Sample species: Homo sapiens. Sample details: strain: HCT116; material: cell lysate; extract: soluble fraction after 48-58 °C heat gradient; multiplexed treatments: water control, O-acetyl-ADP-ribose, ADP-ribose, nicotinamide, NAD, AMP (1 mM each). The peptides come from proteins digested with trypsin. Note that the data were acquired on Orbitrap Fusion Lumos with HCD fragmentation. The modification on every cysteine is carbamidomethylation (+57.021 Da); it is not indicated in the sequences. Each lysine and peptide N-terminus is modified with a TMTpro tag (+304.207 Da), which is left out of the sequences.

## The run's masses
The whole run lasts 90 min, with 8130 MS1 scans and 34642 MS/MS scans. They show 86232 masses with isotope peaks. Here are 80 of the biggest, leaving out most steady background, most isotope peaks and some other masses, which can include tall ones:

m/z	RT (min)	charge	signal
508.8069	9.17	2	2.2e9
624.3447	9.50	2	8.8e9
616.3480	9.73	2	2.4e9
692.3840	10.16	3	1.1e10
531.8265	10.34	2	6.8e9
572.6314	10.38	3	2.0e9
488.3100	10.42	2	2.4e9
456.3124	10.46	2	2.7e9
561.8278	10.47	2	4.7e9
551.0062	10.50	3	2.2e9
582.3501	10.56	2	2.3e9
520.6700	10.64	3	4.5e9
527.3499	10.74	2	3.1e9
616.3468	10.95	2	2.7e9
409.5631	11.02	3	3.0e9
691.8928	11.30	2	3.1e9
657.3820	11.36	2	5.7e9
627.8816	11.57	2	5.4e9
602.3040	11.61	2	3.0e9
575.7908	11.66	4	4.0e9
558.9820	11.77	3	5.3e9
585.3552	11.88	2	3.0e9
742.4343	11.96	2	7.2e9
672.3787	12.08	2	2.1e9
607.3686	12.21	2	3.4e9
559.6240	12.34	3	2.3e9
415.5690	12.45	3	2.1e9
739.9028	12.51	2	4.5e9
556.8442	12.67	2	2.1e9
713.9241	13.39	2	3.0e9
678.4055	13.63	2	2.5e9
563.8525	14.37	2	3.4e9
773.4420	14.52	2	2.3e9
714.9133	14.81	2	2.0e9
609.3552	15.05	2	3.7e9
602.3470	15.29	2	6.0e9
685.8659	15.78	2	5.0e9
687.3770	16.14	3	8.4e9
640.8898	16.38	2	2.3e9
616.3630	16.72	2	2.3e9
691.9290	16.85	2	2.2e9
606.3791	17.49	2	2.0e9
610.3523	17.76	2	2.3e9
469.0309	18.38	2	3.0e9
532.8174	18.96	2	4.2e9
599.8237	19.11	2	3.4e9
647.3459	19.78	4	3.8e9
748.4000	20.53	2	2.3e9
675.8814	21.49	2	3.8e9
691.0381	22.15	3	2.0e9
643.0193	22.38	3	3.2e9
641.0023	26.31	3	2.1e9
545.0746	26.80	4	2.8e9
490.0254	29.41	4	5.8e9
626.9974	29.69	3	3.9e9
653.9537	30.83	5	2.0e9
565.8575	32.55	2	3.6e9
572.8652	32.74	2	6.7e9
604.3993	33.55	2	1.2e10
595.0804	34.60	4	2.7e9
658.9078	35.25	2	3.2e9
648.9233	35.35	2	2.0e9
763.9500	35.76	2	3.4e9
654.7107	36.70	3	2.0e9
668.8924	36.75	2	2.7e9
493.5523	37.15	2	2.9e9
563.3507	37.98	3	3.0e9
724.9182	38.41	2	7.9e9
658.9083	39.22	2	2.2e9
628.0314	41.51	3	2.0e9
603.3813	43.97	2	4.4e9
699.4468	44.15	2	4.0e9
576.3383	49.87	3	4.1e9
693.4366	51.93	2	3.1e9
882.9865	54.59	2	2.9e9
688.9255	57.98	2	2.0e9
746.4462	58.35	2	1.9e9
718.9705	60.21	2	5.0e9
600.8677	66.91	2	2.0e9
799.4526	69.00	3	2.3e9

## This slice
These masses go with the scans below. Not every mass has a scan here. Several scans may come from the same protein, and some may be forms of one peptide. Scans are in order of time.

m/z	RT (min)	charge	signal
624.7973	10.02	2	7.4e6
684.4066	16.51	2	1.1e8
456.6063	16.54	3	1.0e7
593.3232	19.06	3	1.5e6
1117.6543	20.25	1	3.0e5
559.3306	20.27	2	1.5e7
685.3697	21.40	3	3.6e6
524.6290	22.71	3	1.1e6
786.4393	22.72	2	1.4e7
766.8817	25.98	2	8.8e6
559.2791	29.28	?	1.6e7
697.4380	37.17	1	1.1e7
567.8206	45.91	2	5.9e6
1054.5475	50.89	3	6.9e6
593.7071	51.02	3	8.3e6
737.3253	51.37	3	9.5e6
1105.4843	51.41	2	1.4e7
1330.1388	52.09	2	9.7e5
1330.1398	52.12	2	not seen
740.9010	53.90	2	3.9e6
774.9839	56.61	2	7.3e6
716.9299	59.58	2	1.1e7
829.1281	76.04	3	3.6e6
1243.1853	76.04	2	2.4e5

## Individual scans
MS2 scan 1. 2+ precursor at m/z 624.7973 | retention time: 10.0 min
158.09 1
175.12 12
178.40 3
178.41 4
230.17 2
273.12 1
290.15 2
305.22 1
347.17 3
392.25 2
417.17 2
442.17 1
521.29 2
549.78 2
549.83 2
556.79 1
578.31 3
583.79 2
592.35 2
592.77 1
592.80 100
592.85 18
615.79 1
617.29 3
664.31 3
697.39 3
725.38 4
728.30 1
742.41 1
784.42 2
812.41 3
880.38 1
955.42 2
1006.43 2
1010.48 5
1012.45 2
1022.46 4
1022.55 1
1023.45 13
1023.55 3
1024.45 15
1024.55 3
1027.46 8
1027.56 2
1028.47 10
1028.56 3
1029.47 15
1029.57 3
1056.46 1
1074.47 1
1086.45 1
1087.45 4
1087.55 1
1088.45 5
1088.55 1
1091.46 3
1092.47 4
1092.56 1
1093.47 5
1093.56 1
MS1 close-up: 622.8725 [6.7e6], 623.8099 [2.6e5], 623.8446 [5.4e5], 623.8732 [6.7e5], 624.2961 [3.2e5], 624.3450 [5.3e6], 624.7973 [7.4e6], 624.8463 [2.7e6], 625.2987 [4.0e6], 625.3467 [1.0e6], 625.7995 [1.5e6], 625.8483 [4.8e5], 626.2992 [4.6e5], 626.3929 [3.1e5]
Peaks accounted for: 158.09 = y1-NH3 | 175.12 = y1 | 273.12 = y2-NH3 | 290.15 = y2 | 305.22 = tag ion | 392.25 = b1 | 521.29 = b2 | 578.31 = b3 | 592.80 = precursor-CH4SO 2+ | 615.79 = precursor-H2O 2+ | 664.31 = y6-CH4SO | 697.39 = a4 | 725.38 = b4 | 728.30 = y6 | 784.42 = a5 | 812.41 = b5 | 1010.48 = b7-CH4SO | 1056.46 = b7-H2O | 1074.47 = b7
Putative peptide: SEGFSM[+15.9949]DR
Certainty: 90%
From: Hepatoma-derived growth factor-related protein 2 (HDGFL2, Q7Z4V5)

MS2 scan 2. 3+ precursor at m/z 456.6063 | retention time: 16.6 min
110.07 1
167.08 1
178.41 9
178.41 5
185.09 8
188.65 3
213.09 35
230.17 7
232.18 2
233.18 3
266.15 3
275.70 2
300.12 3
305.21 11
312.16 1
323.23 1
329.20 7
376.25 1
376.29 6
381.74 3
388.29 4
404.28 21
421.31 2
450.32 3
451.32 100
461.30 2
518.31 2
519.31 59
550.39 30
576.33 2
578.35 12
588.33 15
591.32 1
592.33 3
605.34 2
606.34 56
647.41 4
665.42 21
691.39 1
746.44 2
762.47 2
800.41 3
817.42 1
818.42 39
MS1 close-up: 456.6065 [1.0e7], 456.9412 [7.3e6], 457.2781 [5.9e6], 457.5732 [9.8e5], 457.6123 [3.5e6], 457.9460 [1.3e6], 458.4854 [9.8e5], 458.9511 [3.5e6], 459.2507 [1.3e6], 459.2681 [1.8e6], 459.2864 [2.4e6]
Peaks accounted for: 167.08 = int SP-H2O | 185.09 = int SP | 213.09 = int PD | 275.70 = y2 2+ | 300.12 = int DSP | 305.21 = tag ion | 312.16 = int PDV | 376.29 = a1 | 381.74 = y4 2+ | 404.28 = b1 | 451.32 = y1 | 519.31 = b2 | 550.39 = y2 | 578.35 = a3 | 588.33 = b3-H2O | 606.34 = b3 | 647.41 = y3-H2O | 665.42 = y3 | 762.47 = y4 | 800.41 = b5-H2O | 818.42 = b5
Putative peptide: VDSPDVK
Certainty: 98%
From: Hepatoma-derived growth factor-related protein 2 (HDGFL2, Q7Z4V5)

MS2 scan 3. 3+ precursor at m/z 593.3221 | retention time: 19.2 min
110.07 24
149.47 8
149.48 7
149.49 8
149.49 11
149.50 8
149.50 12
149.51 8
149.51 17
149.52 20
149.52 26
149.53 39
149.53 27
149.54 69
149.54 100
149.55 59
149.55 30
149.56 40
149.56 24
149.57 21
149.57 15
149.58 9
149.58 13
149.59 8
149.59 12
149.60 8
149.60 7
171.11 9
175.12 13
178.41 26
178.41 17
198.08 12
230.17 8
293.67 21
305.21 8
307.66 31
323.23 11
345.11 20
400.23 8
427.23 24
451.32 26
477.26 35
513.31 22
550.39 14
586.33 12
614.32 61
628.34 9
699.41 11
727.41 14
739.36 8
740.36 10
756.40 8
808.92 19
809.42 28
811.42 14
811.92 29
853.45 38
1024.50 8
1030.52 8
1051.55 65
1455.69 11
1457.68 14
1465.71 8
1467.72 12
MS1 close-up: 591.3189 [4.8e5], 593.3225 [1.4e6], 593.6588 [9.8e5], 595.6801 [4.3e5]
Peaks accounted for: 110.07 = imm H | 175.12 = y1 | 305.21 = tag ion | 307.66 = b3 2+ | 400.23 = y3 | 427.23 = y7 2+ | 477.26 = b2 | 513.31 = y4 | 586.33 = a3 | 614.32 = b3 | 628.34 = y5 | 699.41 = a4 | 727.41 = b4 | 756.40 = y6 | 853.45 = y7 | 1051.55 = y9
Putative peptide: GDHIPTPQDLPQR
Certainty: 99%
From: Alpha-endosulfine (ENSA, O43768) (or a close relative)

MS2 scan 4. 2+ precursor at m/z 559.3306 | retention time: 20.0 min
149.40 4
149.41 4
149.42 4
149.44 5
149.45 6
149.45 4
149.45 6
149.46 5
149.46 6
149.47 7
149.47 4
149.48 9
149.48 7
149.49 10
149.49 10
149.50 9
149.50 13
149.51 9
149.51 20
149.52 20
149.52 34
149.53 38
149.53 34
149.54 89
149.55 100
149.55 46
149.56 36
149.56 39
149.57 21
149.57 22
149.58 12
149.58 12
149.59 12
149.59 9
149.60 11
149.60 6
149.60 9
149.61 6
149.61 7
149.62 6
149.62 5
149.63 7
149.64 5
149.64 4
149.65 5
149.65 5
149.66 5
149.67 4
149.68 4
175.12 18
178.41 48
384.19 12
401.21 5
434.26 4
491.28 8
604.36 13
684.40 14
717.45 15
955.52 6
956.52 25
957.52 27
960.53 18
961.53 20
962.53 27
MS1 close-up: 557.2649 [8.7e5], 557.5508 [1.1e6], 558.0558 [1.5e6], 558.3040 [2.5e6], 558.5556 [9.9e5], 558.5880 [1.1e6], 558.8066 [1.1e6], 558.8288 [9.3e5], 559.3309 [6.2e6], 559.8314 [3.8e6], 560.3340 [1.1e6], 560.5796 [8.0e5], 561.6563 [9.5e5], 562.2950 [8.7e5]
Peaks accounted for: 175.12 = y1 | 384.19 = y3-NH3 | 401.21 = y3 | 434.26 = b1 | 491.28 = b2 | 604.36 = b3 | 684.40 = y6 | 717.45 = b4
Putative peptide: EGILPER
Certainty: 90%
From: Alpha-endosulfine (ENSA, O43768)

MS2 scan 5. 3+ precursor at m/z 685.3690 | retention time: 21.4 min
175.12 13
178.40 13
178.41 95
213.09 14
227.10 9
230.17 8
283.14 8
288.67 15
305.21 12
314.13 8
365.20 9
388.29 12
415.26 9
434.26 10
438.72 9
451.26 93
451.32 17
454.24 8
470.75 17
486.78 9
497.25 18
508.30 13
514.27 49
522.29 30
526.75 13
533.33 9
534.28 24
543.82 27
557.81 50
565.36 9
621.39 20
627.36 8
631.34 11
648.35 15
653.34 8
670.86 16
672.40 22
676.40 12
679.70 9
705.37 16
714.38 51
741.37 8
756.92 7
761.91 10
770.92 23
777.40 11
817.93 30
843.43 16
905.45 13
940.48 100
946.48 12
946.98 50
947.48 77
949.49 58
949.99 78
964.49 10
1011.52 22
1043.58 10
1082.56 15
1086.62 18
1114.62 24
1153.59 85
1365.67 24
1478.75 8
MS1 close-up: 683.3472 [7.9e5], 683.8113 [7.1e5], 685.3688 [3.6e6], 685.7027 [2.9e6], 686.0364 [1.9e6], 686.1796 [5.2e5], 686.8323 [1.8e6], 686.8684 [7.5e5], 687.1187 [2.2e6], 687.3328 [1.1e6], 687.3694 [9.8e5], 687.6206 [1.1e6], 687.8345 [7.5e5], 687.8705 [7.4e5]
Peaks accounted for: 175.12 = y1 | 213.09 = int PD | 227.10 = int PE | 283.14 = int PGQ | 288.67 = b2 2+ | 305.21 = tag ion | 314.13 = int PES | 451.26 = b5 2+ | 470.75 = y9 2+ | 486.78 = b6 2+ | 497.25 = y5-NH3 | 514.27 = y5 | 522.29 = b7 2+ | 557.81 = b8 2+ | 627.36 = y6 | 670.86 = b10 2+ | 672.40 = b3-NH3 | 679.70 = precursor-NH3 3+ | 705.37 = b11-H2O 2+ | 714.38 = y7 | 761.91 = b12-H2O 2+ | 770.92 = b12 2+ | 817.93 = y16 2+ | 843.43 = y8 | 940.48 = y9 | 1011.52 = y10 | 1043.58 = b7 | 1082.56 = y11 | 1086.62 = a8 | 1114.62 = b8 | 1153.59 = y12 | 1365.67 = y14 | 1478.75 = y15
Putative peptide: DRLPDAAAPESLPGQGR
Certainty: 99%
From: Ankyrin repeat domain-containing protein SOWAHC (SOWAHC, Q53LP3)

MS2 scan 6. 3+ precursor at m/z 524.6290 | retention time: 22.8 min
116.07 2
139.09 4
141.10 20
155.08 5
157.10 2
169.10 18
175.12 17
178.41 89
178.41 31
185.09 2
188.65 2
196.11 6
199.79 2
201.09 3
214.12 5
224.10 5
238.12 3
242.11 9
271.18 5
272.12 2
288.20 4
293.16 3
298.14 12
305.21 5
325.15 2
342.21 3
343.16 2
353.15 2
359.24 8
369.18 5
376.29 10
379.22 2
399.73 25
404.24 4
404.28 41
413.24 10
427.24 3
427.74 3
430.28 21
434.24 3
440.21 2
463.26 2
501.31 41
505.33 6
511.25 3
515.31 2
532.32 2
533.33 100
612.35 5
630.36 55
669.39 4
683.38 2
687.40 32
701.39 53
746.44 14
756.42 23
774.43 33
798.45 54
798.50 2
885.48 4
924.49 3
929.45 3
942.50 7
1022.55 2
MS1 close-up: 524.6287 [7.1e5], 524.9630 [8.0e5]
Peaks accounted for: 141.10 = int PA-CO | 155.08 = int PG | 157.10 = int SP-CO | 169.10 = int PA | 175.12 = y1 | 185.09 = int SP | 201.09 = int AE | 214.12 = int AAA | 224.10 = int PGS-H2O | 242.11 = int PGS | 271.18 = y2-NH3 | 272.12 = int AEA | 288.20 = y2 | 298.14 = int PAE | 305.21 = tag ion | 342.21 = y3-NH3 | 343.16 = int AEAA | 359.24 = y3 | 369.18 = int PAEA | 376.29 = a1 | 399.73 = y8 2+ | 404.28 = b1 | 430.28 = y4 | 434.24 = y9-H2O 2+ | 440.21 = int PAEAA | 501.31 = y5 | 505.33 = a2 | 511.25 = int PAEAAA | 515.31 = b2-H2O | 533.33 = b2 | 612.35 = y6-H2O | 630.36 = y6 | 669.39 = b4-H2O | 683.38 = y7-H2O | 687.40 = b4 | 701.39 = y7 | 746.44 = a5 | 756.42 = b5-H2O | 774.43 = b5 | 798.45 = y8 | 885.48 = y9 | 924.49 = y10-H2O | 942.50 = y10
Putative peptide: VEPGSPAEAAALR
Certainty: 99%
From: Na(+)/H(+) exchange regulatory cofactor NHE-RF2 (NHERF2, Q15599)

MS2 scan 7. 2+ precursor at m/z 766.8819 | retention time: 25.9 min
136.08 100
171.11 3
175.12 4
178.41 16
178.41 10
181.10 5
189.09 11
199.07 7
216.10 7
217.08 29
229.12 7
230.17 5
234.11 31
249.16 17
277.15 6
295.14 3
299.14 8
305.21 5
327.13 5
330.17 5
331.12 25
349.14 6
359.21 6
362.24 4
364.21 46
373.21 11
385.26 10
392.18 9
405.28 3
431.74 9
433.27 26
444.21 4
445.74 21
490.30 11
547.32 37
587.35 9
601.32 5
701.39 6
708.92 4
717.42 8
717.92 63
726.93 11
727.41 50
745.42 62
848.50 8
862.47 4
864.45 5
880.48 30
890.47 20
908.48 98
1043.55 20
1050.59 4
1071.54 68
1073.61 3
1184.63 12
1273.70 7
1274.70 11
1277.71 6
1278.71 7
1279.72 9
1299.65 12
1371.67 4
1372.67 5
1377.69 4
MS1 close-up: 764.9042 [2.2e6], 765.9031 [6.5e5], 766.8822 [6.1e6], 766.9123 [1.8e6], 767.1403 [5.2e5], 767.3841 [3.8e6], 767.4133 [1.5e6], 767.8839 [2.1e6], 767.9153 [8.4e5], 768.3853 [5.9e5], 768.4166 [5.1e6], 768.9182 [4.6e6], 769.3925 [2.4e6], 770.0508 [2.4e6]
Peaks accounted for: 136.08 = imm Y | 216.10 = y2-H2O | 217.08 = y2-NH3 | 229.12 = int ID | 234.11 = y2 | 249.16 = int YI-CO | 277.15 = int YI | 299.14 = int YY-CO | 305.21 = tag ion | 327.13 = int YY | 330.17 = int IDT | 331.12 = y3-H2O | 349.14 = y3 | 392.18 = int YID | 405.28 = a1 | 433.27 = b1 | 444.21 = y4-H2O | 490.30 = b2 | 547.32 = b3 | 717.42 = a5 | 727.41 = b5-H2O | 745.42 = b5 | 880.48 = a6 | 890.47 = b6-H2O | 908.48 = b6 | 1043.55 = a7 | 1071.54 = b7 | 1184.63 = b8 | 1299.65 = b9
Putative peptide: QGGPTYYIDTN
Certainty: 99%
From: Actin-like protein 6A (ACTL6A, O96019)

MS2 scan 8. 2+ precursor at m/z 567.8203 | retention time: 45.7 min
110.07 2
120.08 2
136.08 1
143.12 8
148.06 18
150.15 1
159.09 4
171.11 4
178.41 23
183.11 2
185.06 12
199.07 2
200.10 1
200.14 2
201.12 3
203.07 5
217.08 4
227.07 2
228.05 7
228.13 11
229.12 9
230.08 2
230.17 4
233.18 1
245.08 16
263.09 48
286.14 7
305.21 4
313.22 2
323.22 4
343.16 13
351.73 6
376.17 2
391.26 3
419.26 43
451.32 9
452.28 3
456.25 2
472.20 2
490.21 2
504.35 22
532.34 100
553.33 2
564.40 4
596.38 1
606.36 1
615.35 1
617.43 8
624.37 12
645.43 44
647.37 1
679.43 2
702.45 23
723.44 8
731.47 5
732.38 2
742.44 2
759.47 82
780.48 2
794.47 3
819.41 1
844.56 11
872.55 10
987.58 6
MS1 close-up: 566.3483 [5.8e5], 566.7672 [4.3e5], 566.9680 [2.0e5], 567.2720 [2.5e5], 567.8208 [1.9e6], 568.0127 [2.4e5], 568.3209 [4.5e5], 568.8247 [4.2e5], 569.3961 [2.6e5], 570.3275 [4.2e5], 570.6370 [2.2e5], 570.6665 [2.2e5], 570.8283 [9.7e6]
Peaks accounted for: 148.06 = y1 | 201.12 = int LD-CO | 228.13 = int VGA | 229.12 = int LD | 245.08 = y2-H2O | 263.09 = y2 | 305.21 = tag ion | 376.17 = y3 | 391.26 = a1 | 419.26 = b1 | 504.35 = a2 | 532.34 = b2 | 731.47 = a5 | 742.44 = b5-NH3 | 759.47 = b5 | 844.56 = a6 | 872.55 = b6 | 987.58 = b7
Putative peptide: NLVGALDE
Certainty: 85%
Other candidates: NLVAGLDE (10%)
From: Ankyrin repeat domain-containing protein SOWAHC (SOWAHC, Q53LP3)

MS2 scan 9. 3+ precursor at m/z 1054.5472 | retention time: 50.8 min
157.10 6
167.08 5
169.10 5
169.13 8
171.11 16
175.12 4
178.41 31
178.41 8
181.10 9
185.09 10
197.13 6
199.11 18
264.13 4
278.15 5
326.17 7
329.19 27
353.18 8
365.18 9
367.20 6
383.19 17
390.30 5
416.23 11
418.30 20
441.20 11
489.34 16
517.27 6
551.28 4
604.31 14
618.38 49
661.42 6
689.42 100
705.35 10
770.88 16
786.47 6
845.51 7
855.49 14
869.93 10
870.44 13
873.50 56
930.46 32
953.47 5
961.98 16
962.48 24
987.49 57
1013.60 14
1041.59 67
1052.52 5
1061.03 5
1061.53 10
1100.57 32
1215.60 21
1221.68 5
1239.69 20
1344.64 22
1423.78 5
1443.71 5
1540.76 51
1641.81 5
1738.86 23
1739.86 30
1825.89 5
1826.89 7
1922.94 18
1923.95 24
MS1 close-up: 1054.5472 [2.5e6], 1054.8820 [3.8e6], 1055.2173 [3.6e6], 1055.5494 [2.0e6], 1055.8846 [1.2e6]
Peaks accounted for: 157.10 = int PS-CO | 167.08 = int PS-H2O | 169.10 = int AP | 169.13 = int PV-CO | 171.11 = int LG | 175.12 = y1 | 181.10 = int PT-H2O | 185.09 = int PS | 197.13 = int PV | 199.11 = int PT | 326.17 = int PVE | 329.19 = y3 | 353.18 = y7 2+ | 367.20 = int PAPT | 383.19 = int PTPS | 390.30 = a1 | 416.23 = y4 | 418.30 = b1 | 441.20 = int PVED | 489.34 = b2 | 517.27 = y5 | 551.28 = int PSPAPT | 604.31 = y6 | 618.38 = b3 | 661.42 = a4 | 689.42 = b4 | 705.35 = y7 | 770.88 = y15 2+ | 786.47 = b5 | 845.51 = a6 | 855.49 = b6-H2O | 869.93 = y17 2+ | 870.44 = y17 2+ iso1 | 873.50 = b6 | 930.46 = y9 | 953.47 = y19-NH3 2+ | 961.98 = y19 2+ | 962.48 = y19 2+ iso1 | 987.49 = y10 | 1013.60 = a8 | 1041.59 = b8 | 1052.52 = y21-NH3 2+ | 1061.03 = y21 2+ | 1061.53 = y21 2+ iso1 | 1100.57 = y11 | 1215.60 = y12 | 1221.68 = b10-H2O | 1239.69 = b10 | 1344.64 = y13 | 1423.78 = b12 | 1443.71 = y14 | 1540.76 = y15 | 1641.81 = y16 | 1738.86 = y17 | 1739.86 = y17 iso1 | 1825.89 = y18 | 1826.89 = y18 iso1 | 1922.94 = y19 | 1923.95 = y19 iso1
Putative peptide: LAEAPSPAPTPSPTPVEDLGPQTSTSPGR
Certainty: 99%
From: Isoform 1 of Protein scribble homolog (SCRIB, Q14160-1) (or a close relative)

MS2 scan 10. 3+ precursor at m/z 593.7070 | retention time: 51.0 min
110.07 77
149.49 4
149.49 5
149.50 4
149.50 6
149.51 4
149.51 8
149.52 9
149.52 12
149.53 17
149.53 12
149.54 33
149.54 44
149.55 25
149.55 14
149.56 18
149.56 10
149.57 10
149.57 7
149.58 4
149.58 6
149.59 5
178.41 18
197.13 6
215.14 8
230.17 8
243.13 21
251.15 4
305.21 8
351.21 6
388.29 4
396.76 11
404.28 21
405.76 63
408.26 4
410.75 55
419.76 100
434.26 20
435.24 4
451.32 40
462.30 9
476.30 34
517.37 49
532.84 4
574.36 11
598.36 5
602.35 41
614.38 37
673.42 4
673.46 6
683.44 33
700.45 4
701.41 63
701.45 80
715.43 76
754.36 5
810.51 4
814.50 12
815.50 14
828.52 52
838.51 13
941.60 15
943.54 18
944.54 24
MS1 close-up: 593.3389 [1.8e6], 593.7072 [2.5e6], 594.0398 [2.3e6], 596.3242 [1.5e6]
Peaks accounted for: 110.07 = imm H | 197.13 = int IT-H2O | 215.14 = int IT | 251.15 = int HL | 305.21 = tag ion | 404.28 = b1 | 410.75 = b5-H2O 2+ | 419.76 = b5 2+ | 435.24 = int LPSH | 451.32 = y1 | 476.30 = b6 2+ | 517.37 = b2 | 532.84 = b7 2+ | 574.36 = b8-H2O 2+ | 614.38 = y2 | 673.46 = a4 | 683.44 = b4-H2O | 701.45 = b4 | 715.43 = y3 | 810.51 = y4-H2O | 828.52 = y4 | 838.51 = b5 | 941.60 = y5
Putative peptide: VLPSHLITYK
Certainty: 99%
From: Ankyrin repeat domain-containing protein SOWAHC (SOWAHC, Q53LP3)

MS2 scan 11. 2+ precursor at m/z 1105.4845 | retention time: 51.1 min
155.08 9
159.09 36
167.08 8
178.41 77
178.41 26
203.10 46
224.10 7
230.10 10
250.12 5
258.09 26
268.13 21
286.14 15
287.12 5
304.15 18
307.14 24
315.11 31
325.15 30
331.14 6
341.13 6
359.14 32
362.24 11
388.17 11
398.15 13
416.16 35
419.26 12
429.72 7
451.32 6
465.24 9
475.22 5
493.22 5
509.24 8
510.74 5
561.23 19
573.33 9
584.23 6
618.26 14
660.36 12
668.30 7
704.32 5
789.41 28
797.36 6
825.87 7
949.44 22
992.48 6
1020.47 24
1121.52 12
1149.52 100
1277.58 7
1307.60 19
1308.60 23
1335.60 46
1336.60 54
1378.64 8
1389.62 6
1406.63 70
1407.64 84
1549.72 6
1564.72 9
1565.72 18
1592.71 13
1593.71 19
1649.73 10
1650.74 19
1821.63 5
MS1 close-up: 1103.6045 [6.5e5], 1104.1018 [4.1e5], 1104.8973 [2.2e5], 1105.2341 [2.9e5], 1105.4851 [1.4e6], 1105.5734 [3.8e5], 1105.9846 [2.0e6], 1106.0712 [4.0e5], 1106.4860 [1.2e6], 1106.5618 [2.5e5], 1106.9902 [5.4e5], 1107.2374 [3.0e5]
Peaks accounted for: 155.08 = int GP | 159.09 = imm W | 203.10 = y2 | 230.10 = int PC-CO | 258.09 = int PC | 286.14 = y3-H2O | 304.15 = y3 | 315.11 = int GPC | 341.13 = int PCT-H2O | 359.14 = int PCT | 362.24 = b1 | 416.16 = int GPCT | 419.26 = b2 | 561.23 = y5 | 573.33 = b4 | 618.26 = y6 | 660.36 = b5 | 789.41 = b6 | 949.44 = b7 | 992.48 = a8 | 1020.47 = b8 | 1121.52 = a9 | 1149.52 = b9 | 1307.60 = a10 | 1308.60 = a10 iso1 | 1335.60 = b10 | 1336.60 = b10 iso1 | 1378.64 = a11 | 1406.63 = b11 | 1407.64 = b11 iso1 | 1564.72 = a12 | 1592.71 = b12 | 1593.71 = b12 iso1 | 1649.73 = b13 | 1650.74 = b13 iso1
Putative peptide: GGPGSECAEWAWGPCTPS
Certainty: 99%
From: Midkine (MDK, P21741)

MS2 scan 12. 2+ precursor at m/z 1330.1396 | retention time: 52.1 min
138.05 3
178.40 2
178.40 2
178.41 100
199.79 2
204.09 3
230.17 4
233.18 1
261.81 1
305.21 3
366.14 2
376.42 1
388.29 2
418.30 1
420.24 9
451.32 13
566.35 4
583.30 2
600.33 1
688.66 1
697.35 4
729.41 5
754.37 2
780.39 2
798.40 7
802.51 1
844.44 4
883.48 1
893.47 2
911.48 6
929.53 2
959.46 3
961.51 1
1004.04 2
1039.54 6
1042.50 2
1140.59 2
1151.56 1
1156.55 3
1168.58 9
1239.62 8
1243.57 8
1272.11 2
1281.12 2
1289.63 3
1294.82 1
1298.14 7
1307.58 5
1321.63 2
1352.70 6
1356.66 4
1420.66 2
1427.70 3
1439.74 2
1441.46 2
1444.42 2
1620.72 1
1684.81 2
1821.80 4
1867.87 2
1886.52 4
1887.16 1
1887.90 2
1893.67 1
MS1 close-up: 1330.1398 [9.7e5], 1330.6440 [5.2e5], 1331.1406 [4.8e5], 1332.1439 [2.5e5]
Peaks accounted for: 305.21 = tag ion | 420.24 = b1 | 451.32 = y1 | 566.35 = y2 | 583.30 = b2 | 697.35 = b3 | 729.41 = y3 | 780.39 = b4-H2O | 798.40 = b4 | 844.44 = y4 | 883.48 = a5 | 893.47 = b5-H2O | 911.48 = b5 | 959.46 = y5 | 1039.54 = b6 | 1042.50 = y6-CH4SO | 1151.56 = b7-NH3 | 1156.55 = y7-CH4SO | 1168.58 = b7 | 1239.62 = b8 | 1243.57 = y8-CH4SO | 1298.14 = precursor-CH4SO 2+ | 1307.58 = y8 | 1321.63 = precursor-NH3 2+ | 1352.70 = b9 | 1356.66 = y9-CH4SO | 1420.66 = y9 | 1427.70 = y10-CH4SO | 1439.74 = b10 | 1684.81 = y12-CH4SO
Putative peptide: DYNTLQEALSNM[+15.9949]DDYDK
Certainty: 99%
From: Integrator complex subunit 14 (INTS14, Q96SY0)

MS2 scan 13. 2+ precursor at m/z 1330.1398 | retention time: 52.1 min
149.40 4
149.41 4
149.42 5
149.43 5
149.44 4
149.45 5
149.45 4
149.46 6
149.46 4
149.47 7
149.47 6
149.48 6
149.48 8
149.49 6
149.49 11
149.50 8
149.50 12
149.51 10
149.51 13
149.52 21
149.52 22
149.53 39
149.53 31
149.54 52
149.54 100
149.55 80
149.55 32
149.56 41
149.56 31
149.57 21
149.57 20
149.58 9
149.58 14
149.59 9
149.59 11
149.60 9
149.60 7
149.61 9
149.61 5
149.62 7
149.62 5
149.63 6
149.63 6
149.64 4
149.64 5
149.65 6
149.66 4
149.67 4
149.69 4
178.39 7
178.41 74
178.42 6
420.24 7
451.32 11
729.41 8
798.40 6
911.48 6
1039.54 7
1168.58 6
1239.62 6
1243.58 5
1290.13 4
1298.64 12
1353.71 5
The same precursor as scan 12 and at about the same time. Recurring here: scan 12's b1, b4, b5, b6, b7, b8, y1 and y3.
Peaks accounted for: 420.24 = b1 | 451.32 = y1 | 729.41 = y3 | 798.40 = b4 | 911.48 = b5 | 1039.54 = b6 | 1168.58 = b7 | 1239.62 = b8 | 1243.58 = y8-CH4SO
Putative peptide: DYNTLQEALSNM[+15.9949]DDYDK
Certainty: 90%
From: Integrator complex subunit 14 (INTS14, Q96SY0)

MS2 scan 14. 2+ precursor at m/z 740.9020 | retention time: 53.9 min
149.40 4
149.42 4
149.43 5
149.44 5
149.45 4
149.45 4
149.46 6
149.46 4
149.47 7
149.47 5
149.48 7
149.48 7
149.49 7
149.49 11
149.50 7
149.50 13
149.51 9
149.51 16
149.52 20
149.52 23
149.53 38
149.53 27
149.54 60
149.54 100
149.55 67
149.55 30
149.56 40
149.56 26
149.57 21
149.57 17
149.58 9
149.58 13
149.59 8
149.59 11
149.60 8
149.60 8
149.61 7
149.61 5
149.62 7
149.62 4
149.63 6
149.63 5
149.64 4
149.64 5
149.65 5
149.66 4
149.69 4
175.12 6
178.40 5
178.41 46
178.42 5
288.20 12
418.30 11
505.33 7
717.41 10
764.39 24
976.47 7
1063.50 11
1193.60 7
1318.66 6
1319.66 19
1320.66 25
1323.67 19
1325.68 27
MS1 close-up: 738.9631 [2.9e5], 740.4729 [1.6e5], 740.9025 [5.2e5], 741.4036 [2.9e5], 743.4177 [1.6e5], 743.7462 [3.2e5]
Peaks accounted for: 175.12 = y1 | 288.20 = y2 | 418.30 = b1 | 505.33 = b2 | 717.41 = b4 | 764.39 = y6 | 976.47 = y8 | 1063.50 = y9 | 1193.60 = b8
Putative peptide: LSPDFAEELR
Certainty: 90%
From: Isoform 1 of Protein scribble homolog (SCRIB, Q14160-1) (or a close relative)

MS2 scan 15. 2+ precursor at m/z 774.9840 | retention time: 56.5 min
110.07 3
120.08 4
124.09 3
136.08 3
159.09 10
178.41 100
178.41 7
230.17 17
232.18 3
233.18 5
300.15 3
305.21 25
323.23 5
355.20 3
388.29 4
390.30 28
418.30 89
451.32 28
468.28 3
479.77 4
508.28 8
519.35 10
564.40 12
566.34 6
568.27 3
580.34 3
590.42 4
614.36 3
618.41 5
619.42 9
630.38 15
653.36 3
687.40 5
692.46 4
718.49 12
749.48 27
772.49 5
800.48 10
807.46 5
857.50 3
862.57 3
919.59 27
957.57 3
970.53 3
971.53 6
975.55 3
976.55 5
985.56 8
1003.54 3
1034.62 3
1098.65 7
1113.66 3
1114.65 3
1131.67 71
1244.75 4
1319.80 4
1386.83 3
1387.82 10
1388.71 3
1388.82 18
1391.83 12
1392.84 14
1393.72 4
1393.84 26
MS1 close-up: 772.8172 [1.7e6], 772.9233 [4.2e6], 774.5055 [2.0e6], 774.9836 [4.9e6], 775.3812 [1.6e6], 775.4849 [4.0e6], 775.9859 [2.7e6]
Peaks accounted for: 305.21 = tag ion | 390.30 = a1 | 418.30 = b1 | 451.32 = y1 | 564.40 = y2 | 566.34 = y8 2+ | 568.27 = int PDGIGQ | 630.38 = b3 | 687.40 = b4 | 692.46 = y3 | 749.48 = y4 | 772.49 = a5 | 800.48 = b5 | 857.50 = b6 | 862.57 = y5 | 919.59 = y6 | 957.57 = a7 | 985.56 = b7 | 1034.62 = y7 | 1098.65 = b8 | 1113.66 = y8-H2O | 1114.65 = y8-NH3 | 1131.67 = y8
Putative peptide: LPDGIGQLK
Certainty: 99%
From: Isoform 1 of Protein scribble homolog (SCRIB, Q14160-1) (or a close relative)

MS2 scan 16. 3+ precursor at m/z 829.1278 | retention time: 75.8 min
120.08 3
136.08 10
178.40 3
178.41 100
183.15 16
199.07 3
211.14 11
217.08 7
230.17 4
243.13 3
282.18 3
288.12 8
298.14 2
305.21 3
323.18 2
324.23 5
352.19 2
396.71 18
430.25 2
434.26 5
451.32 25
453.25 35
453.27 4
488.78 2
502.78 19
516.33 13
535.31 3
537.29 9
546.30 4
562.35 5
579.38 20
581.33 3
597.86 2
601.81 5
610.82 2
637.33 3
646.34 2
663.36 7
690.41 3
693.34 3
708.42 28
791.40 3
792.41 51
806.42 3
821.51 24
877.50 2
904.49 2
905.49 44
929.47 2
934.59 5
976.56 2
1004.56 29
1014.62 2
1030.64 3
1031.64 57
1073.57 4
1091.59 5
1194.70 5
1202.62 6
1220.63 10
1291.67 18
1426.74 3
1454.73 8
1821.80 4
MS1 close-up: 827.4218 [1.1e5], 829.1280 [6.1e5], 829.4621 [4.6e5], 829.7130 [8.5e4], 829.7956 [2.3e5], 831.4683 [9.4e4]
Peaks accounted for: 136.08 = imm Y | 183.15 = int PI-CO | 199.07 = int SE-H2O | 211.14 = int PI | 217.08 = int SE | 243.13 = int EL | 288.12 = int SEA | 305.21 = tag ion | 324.23 = int PIL | 434.26 = b1 | 451.32 = y1 | 453.27 = int PILE | 516.33 = y6 2+ | 535.31 = b2 | 562.35 = y2-NH3 | 579.38 = y2 | 581.33 = int PILEQ | 597.86 = y7 2+ | 646.34 = b3-NH3 | 663.36 = b3 | 690.41 = y3-H2O | 708.42 = y3 | 792.41 = b4 | 821.51 = y4 | 877.50 = a5 | 905.49 = b5 | 934.59 = y5 | 976.56 = a6 | 1004.56 = b6 | 1014.62 = y6-NH3 | 1031.64 = y6 | 1073.57 = b7-H2O | 1091.59 = b7 | 1194.70 = y7 | 1202.62 = b8-H2O | 1220.63 = b8 | 1291.67 = b9 | 1426.74 = a10 | 1454.73 = b10
Putative peptide: ETQELVSEAYPILEQK
Certainty: 99%
From: Vezatin (VEZT, Q9HBM0)

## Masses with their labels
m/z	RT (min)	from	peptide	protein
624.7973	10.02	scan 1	SEGFSM[+15.9949]DR	HDGFL2
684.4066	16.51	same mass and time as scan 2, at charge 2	VDSPDVK	HDGFL2
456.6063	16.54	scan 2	VDSPDVK	HDGFL2
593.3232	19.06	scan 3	GDHIPTPQDLPQR	ENSA (or a close relative)
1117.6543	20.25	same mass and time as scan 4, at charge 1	EGILPER	ENSA
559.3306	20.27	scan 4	EGILPER	ENSA
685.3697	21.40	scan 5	DRLPDAAAPESLPGQGR	SOWAHC
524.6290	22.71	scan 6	VEPGSPAEAAALR	NHERF2
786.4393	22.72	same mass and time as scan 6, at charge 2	VEPGSPAEAAALR	NHERF2
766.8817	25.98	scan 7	QGGPTYYIDTN	ACTL6A
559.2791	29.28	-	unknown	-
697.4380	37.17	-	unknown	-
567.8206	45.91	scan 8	NLVGALDE	SOWAHC
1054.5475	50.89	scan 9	LAEAPSPAPTPSPTPVEDLGPQTSTSPGR	SCRIB (or a close relative)
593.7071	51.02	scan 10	VLPSHLITYK	SOWAHC
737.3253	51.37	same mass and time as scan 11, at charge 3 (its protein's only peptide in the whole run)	GGPGSECAEWAWGPCTPS	MDK (rests on one peptide)
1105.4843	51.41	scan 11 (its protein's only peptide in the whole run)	GGPGSECAEWAWGPCTPS	MDK (rests on one peptide)
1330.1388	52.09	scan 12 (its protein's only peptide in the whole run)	DYNTLQEALSNM[+15.9949]DDYDK	INTS14 (rests on one peptide)
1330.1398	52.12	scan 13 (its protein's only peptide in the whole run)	DYNTLQEALSNM[+15.9949]DDYDK	INTS14 (rests on one peptide)
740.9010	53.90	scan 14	LSPDFAEELR	SCRIB (or a close relative)
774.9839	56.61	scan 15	LPDGIGQLK	SCRIB (or a close relative)
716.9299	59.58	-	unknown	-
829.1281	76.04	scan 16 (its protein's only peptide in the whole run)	ETQELVSEAYPILEQK	VEZT (rests on one peptide)
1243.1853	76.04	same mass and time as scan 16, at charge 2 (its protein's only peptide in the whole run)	ETQELVSEAYPILEQK	VEZT (rests on one peptide)

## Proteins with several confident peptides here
- Scans 1 and 2: 2 peptides of Hepatoma-derived growth factor-related protein 2 (HDGFL2, Q7Z4V5). These scans cover residues 454-461 and 488-494 of its 671 residues.
- Scans 3 and 4: 2 peptides of Alpha-endosulfine (ENSA, O43768). These scans cover residues 25-31 and 94-106 of its 121 residues. 1 of the peptides could also come from a close relative.
- Scans 5, 8 and 10: 3 peptides of Ankyrin repeat domain-containing protein SOWAHC (SOWAHC, Q53LP3). These scans cover residues 116-132, 392-399 and 418-427 of its 525 residues.
- Scans 9, 14 and 15: 3 peptides of Isoform 1 of Protein scribble homolog (SCRIB, Q14160-1). These scans cover residues 258-266 and 1536-1574 of its 1630 residues. Each could also come from a close relative.